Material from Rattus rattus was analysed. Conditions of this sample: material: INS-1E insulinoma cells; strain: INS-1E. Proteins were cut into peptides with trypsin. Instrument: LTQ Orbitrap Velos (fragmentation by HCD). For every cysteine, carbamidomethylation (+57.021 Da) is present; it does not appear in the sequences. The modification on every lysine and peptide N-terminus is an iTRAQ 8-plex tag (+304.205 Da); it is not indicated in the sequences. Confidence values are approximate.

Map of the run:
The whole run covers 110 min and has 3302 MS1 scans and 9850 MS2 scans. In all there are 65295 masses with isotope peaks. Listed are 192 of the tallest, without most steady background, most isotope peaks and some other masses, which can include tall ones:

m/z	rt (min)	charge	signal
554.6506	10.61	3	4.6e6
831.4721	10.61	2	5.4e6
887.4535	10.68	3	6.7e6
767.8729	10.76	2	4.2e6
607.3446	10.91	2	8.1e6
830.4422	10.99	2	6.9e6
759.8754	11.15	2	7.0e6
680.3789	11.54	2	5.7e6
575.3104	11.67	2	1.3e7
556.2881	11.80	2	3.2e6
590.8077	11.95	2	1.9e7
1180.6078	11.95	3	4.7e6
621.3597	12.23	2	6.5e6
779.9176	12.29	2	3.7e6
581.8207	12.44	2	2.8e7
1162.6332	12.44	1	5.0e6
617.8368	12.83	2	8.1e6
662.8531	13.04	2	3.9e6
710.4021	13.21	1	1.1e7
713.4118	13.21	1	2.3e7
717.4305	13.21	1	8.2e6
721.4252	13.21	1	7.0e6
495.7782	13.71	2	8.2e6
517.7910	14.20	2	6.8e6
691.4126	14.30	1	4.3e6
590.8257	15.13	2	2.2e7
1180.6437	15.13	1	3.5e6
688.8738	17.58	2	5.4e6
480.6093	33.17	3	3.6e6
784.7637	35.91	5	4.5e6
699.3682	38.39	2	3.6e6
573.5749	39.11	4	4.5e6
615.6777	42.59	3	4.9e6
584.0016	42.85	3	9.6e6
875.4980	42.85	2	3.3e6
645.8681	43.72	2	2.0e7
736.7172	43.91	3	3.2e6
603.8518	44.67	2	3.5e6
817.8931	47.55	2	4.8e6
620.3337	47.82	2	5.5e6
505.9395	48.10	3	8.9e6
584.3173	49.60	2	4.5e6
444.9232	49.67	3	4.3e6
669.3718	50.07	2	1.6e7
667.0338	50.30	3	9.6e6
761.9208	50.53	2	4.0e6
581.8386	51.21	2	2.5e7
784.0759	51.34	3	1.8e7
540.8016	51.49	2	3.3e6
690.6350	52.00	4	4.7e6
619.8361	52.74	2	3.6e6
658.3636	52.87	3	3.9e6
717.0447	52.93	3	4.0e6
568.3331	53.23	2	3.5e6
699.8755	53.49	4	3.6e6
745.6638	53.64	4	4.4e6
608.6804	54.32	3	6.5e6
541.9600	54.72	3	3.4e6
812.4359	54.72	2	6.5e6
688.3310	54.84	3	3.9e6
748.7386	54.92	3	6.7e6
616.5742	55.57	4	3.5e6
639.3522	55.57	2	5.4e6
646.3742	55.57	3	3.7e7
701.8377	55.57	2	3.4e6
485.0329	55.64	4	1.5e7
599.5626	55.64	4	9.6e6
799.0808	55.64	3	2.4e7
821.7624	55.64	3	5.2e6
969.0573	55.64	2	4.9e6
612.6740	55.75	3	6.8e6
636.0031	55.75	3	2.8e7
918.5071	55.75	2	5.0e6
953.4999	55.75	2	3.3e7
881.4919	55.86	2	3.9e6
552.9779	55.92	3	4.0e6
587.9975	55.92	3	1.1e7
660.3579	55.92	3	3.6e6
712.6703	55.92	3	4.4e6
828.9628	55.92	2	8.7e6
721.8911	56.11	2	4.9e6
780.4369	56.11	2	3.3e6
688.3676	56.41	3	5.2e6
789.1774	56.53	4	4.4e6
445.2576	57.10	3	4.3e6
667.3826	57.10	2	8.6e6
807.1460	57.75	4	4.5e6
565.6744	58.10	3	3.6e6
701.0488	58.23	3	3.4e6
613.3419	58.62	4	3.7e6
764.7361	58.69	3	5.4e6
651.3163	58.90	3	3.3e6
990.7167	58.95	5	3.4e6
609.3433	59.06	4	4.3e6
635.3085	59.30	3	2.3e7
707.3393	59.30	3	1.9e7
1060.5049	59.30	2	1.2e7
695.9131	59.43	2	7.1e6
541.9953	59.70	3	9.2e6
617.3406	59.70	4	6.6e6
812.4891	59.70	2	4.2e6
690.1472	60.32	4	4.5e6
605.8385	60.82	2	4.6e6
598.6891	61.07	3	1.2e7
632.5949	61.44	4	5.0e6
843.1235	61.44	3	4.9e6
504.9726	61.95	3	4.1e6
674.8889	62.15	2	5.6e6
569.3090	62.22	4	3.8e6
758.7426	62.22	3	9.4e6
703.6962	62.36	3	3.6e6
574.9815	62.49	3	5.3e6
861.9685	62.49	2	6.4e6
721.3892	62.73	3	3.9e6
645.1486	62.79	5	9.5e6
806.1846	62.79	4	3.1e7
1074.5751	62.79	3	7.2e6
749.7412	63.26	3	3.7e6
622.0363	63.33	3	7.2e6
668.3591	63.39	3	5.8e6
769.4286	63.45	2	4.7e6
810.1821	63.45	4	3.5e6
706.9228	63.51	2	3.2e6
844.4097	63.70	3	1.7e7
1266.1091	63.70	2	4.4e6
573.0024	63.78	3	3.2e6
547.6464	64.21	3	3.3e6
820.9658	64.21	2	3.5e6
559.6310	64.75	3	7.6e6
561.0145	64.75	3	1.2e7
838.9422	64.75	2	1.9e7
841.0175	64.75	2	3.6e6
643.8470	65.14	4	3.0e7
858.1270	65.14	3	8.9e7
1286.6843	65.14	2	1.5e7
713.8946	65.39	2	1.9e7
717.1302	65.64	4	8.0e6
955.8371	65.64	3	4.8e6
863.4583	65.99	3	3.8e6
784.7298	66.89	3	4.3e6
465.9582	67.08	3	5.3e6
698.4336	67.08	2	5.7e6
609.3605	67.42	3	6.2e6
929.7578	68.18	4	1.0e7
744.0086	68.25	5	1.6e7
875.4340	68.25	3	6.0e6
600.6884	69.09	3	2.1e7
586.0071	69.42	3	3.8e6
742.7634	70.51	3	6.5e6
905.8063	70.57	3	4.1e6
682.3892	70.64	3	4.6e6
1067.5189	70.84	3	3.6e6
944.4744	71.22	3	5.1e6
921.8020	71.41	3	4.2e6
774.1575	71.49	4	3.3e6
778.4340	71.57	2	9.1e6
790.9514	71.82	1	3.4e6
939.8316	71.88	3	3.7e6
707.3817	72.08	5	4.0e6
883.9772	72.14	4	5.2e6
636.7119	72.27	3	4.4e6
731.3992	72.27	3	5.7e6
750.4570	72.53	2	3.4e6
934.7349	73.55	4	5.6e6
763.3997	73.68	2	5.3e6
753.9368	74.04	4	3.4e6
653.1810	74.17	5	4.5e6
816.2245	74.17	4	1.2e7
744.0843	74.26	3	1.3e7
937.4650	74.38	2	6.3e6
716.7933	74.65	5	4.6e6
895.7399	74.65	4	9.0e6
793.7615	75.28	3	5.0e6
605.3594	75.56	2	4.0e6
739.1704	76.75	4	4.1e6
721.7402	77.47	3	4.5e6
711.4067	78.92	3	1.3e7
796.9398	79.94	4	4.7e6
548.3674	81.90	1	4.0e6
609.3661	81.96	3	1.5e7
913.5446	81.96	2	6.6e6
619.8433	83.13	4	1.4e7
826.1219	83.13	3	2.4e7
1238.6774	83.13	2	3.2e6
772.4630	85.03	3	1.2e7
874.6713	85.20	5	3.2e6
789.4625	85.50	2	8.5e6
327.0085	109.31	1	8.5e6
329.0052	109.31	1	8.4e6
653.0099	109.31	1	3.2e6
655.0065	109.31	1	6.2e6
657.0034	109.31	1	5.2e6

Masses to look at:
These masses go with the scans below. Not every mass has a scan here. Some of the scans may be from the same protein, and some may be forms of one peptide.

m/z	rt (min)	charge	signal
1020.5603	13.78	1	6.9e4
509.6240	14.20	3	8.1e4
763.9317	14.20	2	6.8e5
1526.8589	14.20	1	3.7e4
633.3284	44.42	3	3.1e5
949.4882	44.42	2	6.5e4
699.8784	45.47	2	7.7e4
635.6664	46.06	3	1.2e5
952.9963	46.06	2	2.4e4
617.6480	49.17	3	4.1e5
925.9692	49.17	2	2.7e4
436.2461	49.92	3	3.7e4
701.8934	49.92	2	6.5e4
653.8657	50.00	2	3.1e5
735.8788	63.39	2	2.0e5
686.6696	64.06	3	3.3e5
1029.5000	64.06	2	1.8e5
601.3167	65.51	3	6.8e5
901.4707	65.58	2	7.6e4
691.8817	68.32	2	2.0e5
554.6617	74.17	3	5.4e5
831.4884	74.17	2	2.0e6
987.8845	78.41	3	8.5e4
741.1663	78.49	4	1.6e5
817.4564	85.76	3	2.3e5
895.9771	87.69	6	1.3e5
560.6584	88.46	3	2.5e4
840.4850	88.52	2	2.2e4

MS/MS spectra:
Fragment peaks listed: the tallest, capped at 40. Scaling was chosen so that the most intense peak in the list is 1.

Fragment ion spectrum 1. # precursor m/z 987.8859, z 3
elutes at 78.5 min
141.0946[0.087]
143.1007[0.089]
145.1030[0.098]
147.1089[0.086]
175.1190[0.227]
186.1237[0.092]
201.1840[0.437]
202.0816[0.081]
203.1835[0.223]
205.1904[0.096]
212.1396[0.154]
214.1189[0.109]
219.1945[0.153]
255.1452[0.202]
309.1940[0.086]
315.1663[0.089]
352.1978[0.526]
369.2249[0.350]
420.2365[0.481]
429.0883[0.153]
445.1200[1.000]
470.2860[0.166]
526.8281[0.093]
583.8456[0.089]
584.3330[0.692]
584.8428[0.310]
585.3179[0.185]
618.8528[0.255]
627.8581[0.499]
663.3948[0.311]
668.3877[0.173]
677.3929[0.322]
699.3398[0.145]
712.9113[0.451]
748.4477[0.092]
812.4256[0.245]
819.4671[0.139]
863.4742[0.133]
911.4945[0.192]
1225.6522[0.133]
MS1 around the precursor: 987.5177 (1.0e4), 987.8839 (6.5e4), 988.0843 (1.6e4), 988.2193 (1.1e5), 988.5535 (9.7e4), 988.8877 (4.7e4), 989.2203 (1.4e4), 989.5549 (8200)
Candidate: DSKIDSVAVNVSNLVLDSQPPR, 99%
Peak identities: y1 at 175.1190, int. VN-CO at 186.1237, int. SN at 202.0816, int. VN at 214.1189, y2-NH3 at 255.1452, int. SNL at 315.1663, y3-NH3 at 352.1978, y3 at 369.2249, b1 at 420.2365, b3++ at 470.2860, b4++ at 526.8281, b6-H2O++ at 618.8528, b6++ at 627.8581, b7-H2O++ at 668.3877, b7++ at 677.3929, y6 at 699.3398, b8++ at 712.9113, int. SKID at 748.4477, y7 at 812.4256, b10++ at 819.4671, y8 at 911.4945, y11 at 1225.6522

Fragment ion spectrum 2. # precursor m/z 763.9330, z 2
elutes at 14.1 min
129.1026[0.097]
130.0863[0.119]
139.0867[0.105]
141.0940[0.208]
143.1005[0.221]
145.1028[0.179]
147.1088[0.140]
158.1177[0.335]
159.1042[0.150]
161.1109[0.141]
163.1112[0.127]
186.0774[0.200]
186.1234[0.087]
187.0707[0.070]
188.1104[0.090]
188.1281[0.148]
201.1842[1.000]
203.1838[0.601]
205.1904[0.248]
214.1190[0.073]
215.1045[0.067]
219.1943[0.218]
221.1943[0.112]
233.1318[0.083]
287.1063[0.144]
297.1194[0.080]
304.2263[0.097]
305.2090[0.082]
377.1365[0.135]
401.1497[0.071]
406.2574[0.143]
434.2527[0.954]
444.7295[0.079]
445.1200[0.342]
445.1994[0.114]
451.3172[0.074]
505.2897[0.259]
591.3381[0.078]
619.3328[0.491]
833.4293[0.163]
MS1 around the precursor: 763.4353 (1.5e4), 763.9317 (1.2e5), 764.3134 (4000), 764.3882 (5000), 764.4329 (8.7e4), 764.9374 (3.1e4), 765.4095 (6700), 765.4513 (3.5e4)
Candidate: EANVDAATK, 99%
Peak identities: whole tag at 305.2090, a1 at 406.2574, b1 at 434.2527, y1 at 451.3172, b2 at 505.2897, a3 at 591.3381, b3 at 619.3328, b5 at 833.4293

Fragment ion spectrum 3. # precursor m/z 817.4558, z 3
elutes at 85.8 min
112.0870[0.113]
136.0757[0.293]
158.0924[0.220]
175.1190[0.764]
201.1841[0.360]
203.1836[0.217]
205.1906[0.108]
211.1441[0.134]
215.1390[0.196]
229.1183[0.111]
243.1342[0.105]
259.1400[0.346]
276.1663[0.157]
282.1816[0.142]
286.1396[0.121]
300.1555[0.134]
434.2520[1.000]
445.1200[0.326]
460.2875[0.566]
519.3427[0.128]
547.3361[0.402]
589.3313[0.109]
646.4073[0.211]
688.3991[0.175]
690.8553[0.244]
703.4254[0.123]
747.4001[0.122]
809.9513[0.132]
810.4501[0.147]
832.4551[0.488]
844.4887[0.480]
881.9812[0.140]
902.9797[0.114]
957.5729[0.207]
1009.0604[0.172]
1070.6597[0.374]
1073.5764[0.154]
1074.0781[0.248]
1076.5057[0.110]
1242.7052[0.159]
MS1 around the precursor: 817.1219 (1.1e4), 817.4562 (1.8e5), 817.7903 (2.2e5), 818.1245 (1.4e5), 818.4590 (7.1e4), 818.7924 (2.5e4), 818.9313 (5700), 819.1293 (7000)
Candidate: ELVGEYGRGDLIGVVEALTR, 99%
Peak identities: immonium R-NH3 at 112.0870, immonium Y at 136.0757, y1-NH3 at 158.0924, y1 at 175.1190, int. LT at 215.1390, int. DL at 229.1183, y2-NH3 at 259.1400, y2 at 276.1663, int. VGE at 286.1396, int. VEA at 300.1555, b1 at 434.2520, y4 at 460.2875, a2 at 519.3427, b2 at 547.3361, y5 at 589.3313, b3 at 646.4073, y6 at 688.3991, b10++ at 690.8553, b4 at 703.4254, b11++ at 747.4001, y15++ at 809.9513, y15++ isotope at 810.4501, y8 at 844.4887, b14++ at 881.9812, y17++ at 902.9797, y9 at 957.5729, y19++ at 1009.0604, y10 at 1070.6597, y12 at 1242.7052

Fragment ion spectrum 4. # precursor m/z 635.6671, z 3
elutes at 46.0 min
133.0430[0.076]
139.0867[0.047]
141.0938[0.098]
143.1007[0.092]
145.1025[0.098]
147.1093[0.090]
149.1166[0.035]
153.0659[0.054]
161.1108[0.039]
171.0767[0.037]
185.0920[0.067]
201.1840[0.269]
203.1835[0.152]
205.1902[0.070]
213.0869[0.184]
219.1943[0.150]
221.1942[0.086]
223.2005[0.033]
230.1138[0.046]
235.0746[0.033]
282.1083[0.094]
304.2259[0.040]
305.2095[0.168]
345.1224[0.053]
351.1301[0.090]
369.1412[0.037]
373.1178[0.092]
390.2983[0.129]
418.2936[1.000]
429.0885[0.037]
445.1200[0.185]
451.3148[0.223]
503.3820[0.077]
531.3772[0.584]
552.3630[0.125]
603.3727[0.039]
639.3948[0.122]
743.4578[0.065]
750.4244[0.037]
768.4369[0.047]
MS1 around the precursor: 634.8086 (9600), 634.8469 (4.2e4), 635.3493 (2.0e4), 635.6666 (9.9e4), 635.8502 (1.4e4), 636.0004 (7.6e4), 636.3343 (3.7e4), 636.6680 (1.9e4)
Candidate: IIPDCSM[Oxidation]ESTK, 99%
Peak identities: immonium C(cam) at 133.0430, int. PD-CO at 185.0920, int. PD at 213.0869, int. SM[Oxidation] at 235.0746, whole tag at 305.2095, int. PDC at 373.1178, a1 at 390.2983, b1 at 418.2936, y1 at 451.3148, a2 at 503.3820, b2 at 531.3772, y2 at 552.3630, y3 at 639.3948, b4 at 743.4578, y4-H2O at 750.4244, y4 at 768.4369

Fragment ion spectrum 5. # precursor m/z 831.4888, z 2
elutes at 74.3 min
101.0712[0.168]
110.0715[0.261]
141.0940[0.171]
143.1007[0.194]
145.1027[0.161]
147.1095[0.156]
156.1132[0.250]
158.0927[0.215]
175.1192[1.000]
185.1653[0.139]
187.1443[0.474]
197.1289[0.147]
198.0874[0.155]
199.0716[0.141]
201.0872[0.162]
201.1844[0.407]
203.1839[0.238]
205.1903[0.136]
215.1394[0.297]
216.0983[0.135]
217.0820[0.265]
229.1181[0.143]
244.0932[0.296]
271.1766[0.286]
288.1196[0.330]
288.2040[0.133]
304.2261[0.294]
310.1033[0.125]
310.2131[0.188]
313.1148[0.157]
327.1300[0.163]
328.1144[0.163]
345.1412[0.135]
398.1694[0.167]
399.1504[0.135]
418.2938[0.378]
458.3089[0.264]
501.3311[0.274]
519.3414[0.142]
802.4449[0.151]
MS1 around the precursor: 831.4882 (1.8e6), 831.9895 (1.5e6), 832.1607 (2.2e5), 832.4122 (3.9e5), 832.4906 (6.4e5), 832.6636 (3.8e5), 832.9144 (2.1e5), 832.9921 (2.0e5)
Candidate: LTILDQSEAVIR, 99%
Peak identities: immonium Q at 101.0712, y1-NH3 at 158.0927, y1 at 175.1192, y2-NH3 at 271.1766, int. SEA at 288.1196, y2 at 288.2040, int. QSE-H2O at 327.1300, int. QSE at 345.1412, b1 at 418.2938, y4 at 458.3089, b2-H2O at 501.3311, b2 at 519.3414, y7 at 802.4449

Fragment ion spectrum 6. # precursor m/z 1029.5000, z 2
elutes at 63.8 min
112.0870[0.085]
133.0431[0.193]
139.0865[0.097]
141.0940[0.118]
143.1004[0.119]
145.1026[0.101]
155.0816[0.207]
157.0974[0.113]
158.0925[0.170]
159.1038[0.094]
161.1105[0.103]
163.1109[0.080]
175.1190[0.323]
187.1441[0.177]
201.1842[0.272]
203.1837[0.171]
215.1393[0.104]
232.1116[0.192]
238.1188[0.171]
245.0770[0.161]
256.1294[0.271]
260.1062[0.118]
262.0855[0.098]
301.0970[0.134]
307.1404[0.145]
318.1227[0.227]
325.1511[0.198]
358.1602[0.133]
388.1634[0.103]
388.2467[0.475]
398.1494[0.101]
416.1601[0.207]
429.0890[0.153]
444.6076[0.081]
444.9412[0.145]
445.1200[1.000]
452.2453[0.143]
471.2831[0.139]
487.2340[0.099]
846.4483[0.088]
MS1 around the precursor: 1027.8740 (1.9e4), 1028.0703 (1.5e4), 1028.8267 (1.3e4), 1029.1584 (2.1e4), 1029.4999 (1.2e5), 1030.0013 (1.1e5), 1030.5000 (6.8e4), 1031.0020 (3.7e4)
Candidate: M[Oxidation]TIEDVLSPGTCVCR, 60%
Peak identities: immonium R-NH3 at 112.0870, immonium C(cam) at 133.0431, y1-NH3 at 158.0925, y1 at 175.1190, y2-NH3 at 318.1227, b1 at 452.2453, b5-CH4SO at 846.4483

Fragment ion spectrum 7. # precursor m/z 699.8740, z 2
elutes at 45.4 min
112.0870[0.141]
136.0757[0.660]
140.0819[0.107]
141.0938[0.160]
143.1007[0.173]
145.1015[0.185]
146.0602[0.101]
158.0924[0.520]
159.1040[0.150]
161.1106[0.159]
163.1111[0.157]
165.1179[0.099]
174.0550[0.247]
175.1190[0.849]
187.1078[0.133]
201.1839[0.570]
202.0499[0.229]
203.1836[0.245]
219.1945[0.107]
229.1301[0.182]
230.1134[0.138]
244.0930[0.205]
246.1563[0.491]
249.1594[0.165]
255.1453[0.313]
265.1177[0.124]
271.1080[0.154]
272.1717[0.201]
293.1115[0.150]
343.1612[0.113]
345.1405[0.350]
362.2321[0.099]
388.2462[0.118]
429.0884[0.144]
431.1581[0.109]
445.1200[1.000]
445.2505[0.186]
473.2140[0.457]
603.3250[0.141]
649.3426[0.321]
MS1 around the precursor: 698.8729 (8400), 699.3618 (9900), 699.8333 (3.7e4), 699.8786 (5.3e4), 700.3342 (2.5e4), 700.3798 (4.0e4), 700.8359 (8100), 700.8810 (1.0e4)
Candidate: TQDVLYEAR, 90%
Peak identities: immonium R-NH3 at 112.0870, immonium Y at 136.0757, y1-NH3 at 158.0924, y1 at 175.1190, y2-NH3 at 229.1301, y2 at 246.1563, int. QDV at 343.1612, b3 at 649.3426

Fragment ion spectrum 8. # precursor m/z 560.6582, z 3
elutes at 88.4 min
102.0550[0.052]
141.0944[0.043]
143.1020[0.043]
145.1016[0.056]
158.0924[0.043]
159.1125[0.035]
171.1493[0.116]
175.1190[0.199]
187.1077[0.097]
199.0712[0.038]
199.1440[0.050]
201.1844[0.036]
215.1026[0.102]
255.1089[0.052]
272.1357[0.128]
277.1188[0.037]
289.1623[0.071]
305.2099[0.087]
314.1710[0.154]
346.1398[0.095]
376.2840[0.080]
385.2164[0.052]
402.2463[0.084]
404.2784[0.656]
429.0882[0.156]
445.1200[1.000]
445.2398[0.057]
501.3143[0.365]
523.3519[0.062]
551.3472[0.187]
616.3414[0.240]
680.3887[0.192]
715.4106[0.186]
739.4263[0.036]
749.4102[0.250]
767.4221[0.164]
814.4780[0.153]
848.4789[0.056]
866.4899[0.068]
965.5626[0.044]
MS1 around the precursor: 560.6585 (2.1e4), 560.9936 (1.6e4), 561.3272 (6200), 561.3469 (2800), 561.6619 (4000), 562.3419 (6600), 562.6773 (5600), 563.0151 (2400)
Candidate: VFESVVVDVLNR, 99%
Peak identities: immonium E at 102.0550, y1-NH3 at 158.0924, int. SV-CO at 159.1125, int. VV-CO at 171.1493, y1 at 175.1190, int. SV at 187.1077, int. VV at 199.1440, int. VD at 215.1026, y2-NH3 at 272.1357, int. FE at 277.1188, y2 at 289.1623, whole tag at 305.2099, int. VVD at 314.1710, a1 at 376.2840, y3-NH3 at 385.2164, y3 at 402.2463, b1 at 404.2784, y4 at 501.3143, a2 at 523.3519, b2 at 551.3472, y5 at 616.3414, b3 at 680.3887, y6 at 715.4106, a4 at 739.4263, b4-H2O at 749.4102, b4 at 767.4221, y7 at 814.4780, b5-H2O at 848.4789, b5 at 866.4899, b6 at 965.5626

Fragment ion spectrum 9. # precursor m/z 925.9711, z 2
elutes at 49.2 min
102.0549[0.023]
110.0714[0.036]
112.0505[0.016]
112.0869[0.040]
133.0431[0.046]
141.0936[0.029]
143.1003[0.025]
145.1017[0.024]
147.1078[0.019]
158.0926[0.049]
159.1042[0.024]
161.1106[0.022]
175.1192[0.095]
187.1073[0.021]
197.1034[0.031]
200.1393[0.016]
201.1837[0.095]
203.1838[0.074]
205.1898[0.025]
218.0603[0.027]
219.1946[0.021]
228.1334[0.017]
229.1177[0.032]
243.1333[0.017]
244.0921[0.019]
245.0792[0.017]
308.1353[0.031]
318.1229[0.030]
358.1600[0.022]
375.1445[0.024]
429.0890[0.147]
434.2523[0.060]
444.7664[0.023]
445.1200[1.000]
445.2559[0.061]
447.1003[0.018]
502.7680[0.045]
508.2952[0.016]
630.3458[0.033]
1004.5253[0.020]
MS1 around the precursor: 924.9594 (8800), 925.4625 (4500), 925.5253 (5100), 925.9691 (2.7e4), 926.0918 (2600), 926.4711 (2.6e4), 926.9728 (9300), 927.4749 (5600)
Candidate: EGRLEDVENLGCR, 90%
Peak identities: immonium E at 102.0549, immonium R-NH3 at 112.0869, immonium C(cam) at 133.0431, y1-NH3 at 158.0926, y1 at 175.1192, y2-NH3 at 318.1229, y3-NH3 at 375.1445, b1 at 434.2523, b6++ at 502.7680, b3-NH3 at 630.3458, b6 at 1004.5253

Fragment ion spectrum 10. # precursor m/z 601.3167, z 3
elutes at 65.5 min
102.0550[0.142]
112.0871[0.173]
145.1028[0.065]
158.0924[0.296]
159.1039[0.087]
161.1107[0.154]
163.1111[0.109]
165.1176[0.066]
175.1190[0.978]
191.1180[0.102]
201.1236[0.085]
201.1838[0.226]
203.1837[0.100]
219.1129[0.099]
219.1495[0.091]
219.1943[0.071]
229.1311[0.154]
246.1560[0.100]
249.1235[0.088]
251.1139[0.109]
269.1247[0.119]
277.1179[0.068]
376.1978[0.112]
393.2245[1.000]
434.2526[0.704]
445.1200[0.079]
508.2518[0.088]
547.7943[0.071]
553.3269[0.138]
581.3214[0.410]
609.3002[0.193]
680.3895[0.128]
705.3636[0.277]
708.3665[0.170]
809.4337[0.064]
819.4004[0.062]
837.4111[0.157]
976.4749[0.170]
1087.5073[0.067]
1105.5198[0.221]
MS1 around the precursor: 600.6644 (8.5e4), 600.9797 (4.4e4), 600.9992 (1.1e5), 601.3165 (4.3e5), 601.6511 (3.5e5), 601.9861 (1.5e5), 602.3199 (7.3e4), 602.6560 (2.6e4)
Candidate: EFVEREVTDFAR, 99%
Peak identities: immonium E at 102.0550, immonium R-NH3 at 112.0871, y1-NH3 at 158.0924, y1 at 175.1190, int. FA-CO at 191.1180, int. VT at 201.1236, int. FA at 219.1129, y2-NH3 at 229.1311, y2 at 246.1560, y3-NH3 at 376.1978, y3 at 393.2245, b1 at 434.2526, y4 at 508.2518, b6++ at 547.7943, a2 at 553.3269, b2 at 581.3214, y5 at 609.3002, b3 at 680.3895, b9++ at 705.3636, y6 at 708.3665, b4 at 809.4337, y7-H2O at 819.4004, y7 at 837.4111, y9-NH3 at 1105.5198

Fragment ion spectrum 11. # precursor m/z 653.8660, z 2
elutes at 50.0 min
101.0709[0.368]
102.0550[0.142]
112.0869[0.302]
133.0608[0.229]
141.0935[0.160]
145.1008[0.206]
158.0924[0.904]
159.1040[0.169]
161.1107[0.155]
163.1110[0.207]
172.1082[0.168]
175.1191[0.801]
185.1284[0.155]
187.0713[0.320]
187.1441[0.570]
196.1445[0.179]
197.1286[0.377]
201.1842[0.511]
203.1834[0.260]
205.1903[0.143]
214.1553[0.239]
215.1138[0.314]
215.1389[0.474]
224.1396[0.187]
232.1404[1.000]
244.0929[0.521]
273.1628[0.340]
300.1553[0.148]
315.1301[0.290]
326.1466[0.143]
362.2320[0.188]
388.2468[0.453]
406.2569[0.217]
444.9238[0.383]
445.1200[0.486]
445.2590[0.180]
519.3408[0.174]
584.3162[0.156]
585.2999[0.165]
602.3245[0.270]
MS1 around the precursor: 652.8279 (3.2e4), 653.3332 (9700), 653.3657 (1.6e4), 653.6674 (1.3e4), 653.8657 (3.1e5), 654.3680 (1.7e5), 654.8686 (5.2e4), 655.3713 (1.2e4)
Candidate: TLADQLEGR, 99%
Peak identities: immonium Q at 101.0709, immonium E at 102.0550, immonium R-NH3 at 112.0869, y1-NH3 at 158.0924, y1 at 175.1191, y2-NH3 at 215.1138, y2 at 232.1404, int. LAD at 300.1553, int. ADQ at 315.1301, b1 at 406.2569, b2 at 519.3408, y5-H2O at 584.3162, y5-NH3 at 585.2999, y5 at 602.3245

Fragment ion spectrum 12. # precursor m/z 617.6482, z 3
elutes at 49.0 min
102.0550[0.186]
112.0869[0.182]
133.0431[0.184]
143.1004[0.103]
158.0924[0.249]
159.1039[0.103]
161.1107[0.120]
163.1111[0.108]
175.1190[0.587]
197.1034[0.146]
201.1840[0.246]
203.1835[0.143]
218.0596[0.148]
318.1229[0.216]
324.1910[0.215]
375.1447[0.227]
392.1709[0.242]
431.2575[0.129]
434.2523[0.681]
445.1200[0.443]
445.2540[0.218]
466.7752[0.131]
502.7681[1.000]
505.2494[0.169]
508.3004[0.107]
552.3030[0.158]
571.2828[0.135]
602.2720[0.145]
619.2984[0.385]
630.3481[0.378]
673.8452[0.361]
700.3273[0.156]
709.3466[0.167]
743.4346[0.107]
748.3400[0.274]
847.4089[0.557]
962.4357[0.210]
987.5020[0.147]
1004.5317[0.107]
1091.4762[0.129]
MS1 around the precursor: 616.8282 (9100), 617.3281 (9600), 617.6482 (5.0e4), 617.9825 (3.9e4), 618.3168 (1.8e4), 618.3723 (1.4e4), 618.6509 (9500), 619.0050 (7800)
The same neutral mass as scan 9, in a different charge state and at about the same time. The peaks in common include that scan's b1, b6, b6++ and y1.
Candidate: EGRLEDVENLGCR, 99%
Peak identities: immonium E at 102.0550, immonium R-NH3 at 112.0869, immonium C(cam) at 133.0431, y1-NH3 at 158.0924, y1 at 175.1190, int. GC at 218.0596, y2-NH3 at 318.1229, b3++ at 324.1910, y3-NH3 at 375.1447, y3 at 392.1709, b1 at 434.2523, b5++ at 445.2540, b6++ at 502.7681, y4 at 505.2494, b7++ at 552.3030, y5-NH3 at 602.2720, y5 at 619.2984, b3-NH3 at 630.3481, b9++ at 673.8452, y12++ at 709.3466, b4-NH3 at 743.4346, y6 at 748.3400, y7 at 847.4089, y8 at 962.4357, b6-NH3 at 987.5020, b6 at 1004.5317, y9 at 1091.4762

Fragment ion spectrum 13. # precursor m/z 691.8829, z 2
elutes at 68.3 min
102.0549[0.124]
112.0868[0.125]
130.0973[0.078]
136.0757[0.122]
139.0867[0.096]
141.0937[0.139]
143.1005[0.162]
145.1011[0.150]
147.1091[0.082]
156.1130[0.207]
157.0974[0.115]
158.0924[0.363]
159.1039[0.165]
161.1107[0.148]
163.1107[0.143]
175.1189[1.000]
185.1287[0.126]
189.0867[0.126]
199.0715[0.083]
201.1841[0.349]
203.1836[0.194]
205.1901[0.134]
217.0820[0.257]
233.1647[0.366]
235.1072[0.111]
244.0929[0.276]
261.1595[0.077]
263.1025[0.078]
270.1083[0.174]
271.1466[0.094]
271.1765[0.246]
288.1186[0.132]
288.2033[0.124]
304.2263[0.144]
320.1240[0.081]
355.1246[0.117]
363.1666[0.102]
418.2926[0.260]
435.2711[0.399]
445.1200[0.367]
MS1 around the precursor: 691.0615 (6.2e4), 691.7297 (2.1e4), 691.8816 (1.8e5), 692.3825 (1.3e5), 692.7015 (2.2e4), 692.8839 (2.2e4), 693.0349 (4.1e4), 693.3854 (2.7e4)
Candidate: LASEAGDFLR, 90%
Peak identities: immonium E at 102.0549, immonium R-NH3 at 112.0868, y1-NH3 at 158.0924, y1 at 175.1189, int. AGD at 244.0929, int. ASE-H2O at 270.1083, y2-NH3 at 271.1765, int. ASE at 288.1186, y2 at 288.2033, int. GDF at 320.1240, b1 at 418.2926, y3 at 435.2711

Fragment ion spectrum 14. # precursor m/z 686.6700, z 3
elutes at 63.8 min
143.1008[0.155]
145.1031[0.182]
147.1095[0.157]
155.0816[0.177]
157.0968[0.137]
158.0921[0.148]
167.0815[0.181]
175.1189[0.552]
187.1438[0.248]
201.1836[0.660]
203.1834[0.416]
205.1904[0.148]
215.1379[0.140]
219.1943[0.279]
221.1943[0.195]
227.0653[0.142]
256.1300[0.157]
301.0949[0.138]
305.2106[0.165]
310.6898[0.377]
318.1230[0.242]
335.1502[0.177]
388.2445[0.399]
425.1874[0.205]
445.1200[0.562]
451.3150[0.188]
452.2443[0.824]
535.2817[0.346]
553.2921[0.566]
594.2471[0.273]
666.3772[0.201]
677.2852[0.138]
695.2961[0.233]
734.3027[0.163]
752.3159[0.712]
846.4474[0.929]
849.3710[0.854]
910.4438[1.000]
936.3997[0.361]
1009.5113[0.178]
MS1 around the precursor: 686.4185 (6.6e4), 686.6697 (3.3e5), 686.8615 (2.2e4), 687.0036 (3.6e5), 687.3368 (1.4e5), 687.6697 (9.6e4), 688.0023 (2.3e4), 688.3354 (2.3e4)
Candidate: M[Oxidation]TIEDVLSPGTCVCR, 99%
Peak identities: int. PG at 155.0816, y1-NH3 at 158.0921, y1 at 175.1189, int. TI-CO at 187.1438, int. TI at 215.1379, int. PGT at 256.1300, whole tag at 305.2106, y2-NH3 at 318.1230, y2 at 335.1502, y7++ at 425.1874, b1 at 452.2443, b2-H2O at 535.2817, b2 at 553.2921, y4 at 594.2471, b3 at 666.3772, y5-H2O at 677.2852, y5 at 695.2961, y6-H2O at 734.3027, y6 at 752.3159, b5-CH4SO at 846.4474, y7 at 849.3710, b5 at 910.4438, y8 at 936.3997, b6 at 1009.5113

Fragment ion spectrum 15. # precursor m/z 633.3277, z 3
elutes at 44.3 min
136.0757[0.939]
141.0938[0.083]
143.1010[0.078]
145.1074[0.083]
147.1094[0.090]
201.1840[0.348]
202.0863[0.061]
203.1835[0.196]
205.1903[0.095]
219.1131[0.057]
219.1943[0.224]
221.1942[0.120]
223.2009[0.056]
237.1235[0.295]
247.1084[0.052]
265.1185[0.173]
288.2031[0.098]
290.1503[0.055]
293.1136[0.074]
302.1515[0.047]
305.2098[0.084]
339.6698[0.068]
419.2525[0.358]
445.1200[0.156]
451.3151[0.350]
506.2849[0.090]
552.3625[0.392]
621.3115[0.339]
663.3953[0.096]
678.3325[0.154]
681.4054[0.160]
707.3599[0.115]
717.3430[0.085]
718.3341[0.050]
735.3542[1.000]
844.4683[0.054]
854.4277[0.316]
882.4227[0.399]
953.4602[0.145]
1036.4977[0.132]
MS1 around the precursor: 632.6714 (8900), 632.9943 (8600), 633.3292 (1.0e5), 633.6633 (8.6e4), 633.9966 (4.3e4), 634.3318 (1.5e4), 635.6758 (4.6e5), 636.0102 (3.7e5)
Candidate: NSDGGFATYETK, 99%
Peak identities: immonium Y at 136.0757, int. FA at 219.1131, int. TY-CO at 237.1235, int. TY-H2O at 247.1084, int. TY at 265.1185, int. YE at 293.1136, whole tag at 305.2098, b1 at 419.2525, y1 at 451.3151, b2 at 506.2849, y2 at 552.3625, b3 at 621.3115, y3-H2O at 663.3953, b4 at 678.3325, y3 at 681.4054, a5 at 707.3599, b5-H2O at 717.3430, b5-NH3 at 718.3341, b5 at 735.3542, y4 at 844.4683, a6 at 854.4277, b6 at 882.4227, b7 at 953.4602, b8-H2O at 1036.4977

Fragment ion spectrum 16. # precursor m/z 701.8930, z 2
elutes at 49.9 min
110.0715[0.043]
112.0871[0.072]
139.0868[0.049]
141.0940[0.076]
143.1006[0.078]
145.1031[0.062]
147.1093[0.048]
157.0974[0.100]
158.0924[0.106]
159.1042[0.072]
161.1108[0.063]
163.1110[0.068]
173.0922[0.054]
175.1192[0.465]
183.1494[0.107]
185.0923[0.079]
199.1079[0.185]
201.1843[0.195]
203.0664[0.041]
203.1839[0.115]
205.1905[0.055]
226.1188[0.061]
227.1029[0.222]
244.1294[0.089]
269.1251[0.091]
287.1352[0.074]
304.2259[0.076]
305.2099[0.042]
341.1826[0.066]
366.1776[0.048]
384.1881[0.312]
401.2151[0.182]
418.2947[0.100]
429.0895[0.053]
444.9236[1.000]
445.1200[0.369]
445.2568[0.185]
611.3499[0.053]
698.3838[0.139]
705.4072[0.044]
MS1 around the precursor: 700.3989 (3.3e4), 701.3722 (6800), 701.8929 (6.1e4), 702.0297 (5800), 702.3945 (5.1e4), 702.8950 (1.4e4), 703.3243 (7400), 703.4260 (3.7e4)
Candidate: LTADSPIPER, 99%
Peak identities: immonium R-NH3 at 112.0871, y1-NH3 at 158.0924, y1 at 175.1192, y2-NH3 at 287.1352, whole tag at 305.2099, y6-NH3++ at 341.1826, y3-NH3 at 384.1881, y3 at 401.2151, b1 at 418.2947, y5 at 611.3499, y6 at 698.3838, b4 at 705.4072

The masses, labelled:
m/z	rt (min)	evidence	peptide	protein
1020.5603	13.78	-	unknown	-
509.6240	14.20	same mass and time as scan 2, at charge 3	EANVDAATK	Ank3
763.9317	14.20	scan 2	EANVDAATK	Ank3
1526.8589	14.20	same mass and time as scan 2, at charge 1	EANVDAATK	Ank3
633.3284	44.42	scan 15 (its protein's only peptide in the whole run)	NSDGGFATYETK	Lss (rests on one peptide)
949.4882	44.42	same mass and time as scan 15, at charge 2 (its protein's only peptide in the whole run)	NSDGGFATYETK	Lss (rests on one peptide)
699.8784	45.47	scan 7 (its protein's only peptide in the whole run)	TQDVLYEAR	Cacna1b (rests on one peptide)
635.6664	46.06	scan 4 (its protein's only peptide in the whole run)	IIPDCSM[Oxidation]ESTK	Usf1 (rests on one peptide)
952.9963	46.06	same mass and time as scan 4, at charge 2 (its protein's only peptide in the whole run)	IIPDCSM[Oxidation]ESTK	Usf1 (rests on one peptide)
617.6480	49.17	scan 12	EGRLEDVENLGCR	Anapc7
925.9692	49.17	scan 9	EGRLEDVENLGCR	Anapc7
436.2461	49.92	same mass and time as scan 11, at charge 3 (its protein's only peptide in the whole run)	TLADQLEGR	Riox2 (rests on one peptide)
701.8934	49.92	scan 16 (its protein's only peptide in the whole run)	LTADSPIPER	Ext2 (rests on one peptide)
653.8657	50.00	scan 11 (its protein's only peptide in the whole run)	TLADQLEGR	Riox2 (rests on one peptide)
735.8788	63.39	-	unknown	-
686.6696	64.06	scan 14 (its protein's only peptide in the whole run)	M[Oxidation]TIEDVLSPGTCVCR	Gpkow (rests on one peptide)
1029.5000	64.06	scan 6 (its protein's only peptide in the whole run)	M[Oxidation]TIEDVLSPGTCVCR (uncertain)	Gpkow, if the peptide is right (rests on one peptide)
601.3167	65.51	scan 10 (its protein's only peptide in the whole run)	EFVEREVTDFAR	Mrpl43 (rests on one peptide)
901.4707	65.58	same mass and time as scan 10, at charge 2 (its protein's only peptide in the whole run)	EFVEREVTDFAR	Mrpl43 (rests on one peptide)
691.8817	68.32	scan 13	LASEAGDFLR	Sts
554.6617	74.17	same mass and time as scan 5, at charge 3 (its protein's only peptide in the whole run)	LTILDQSEAVIR	Traf6 (rests on one peptide)
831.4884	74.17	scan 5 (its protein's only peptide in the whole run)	LTILDQSEAVIR	Traf6 (rests on one peptide)
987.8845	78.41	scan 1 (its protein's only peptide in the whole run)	DSKIDSVAVNVSNLVLDSQPPR	Otud6b (rests on one peptide)
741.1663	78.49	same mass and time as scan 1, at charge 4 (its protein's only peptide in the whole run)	DSKIDSVAVNVSNLVLDSQPPR	Otud6b (rests on one peptide)
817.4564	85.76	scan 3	ELVGEYGRGDLIGVVEALTR	Pnpla6
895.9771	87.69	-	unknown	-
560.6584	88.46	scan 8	VFESVVVDVLNR	Vps13a
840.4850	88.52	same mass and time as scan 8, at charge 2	VFESVVVDVLNR	Vps13a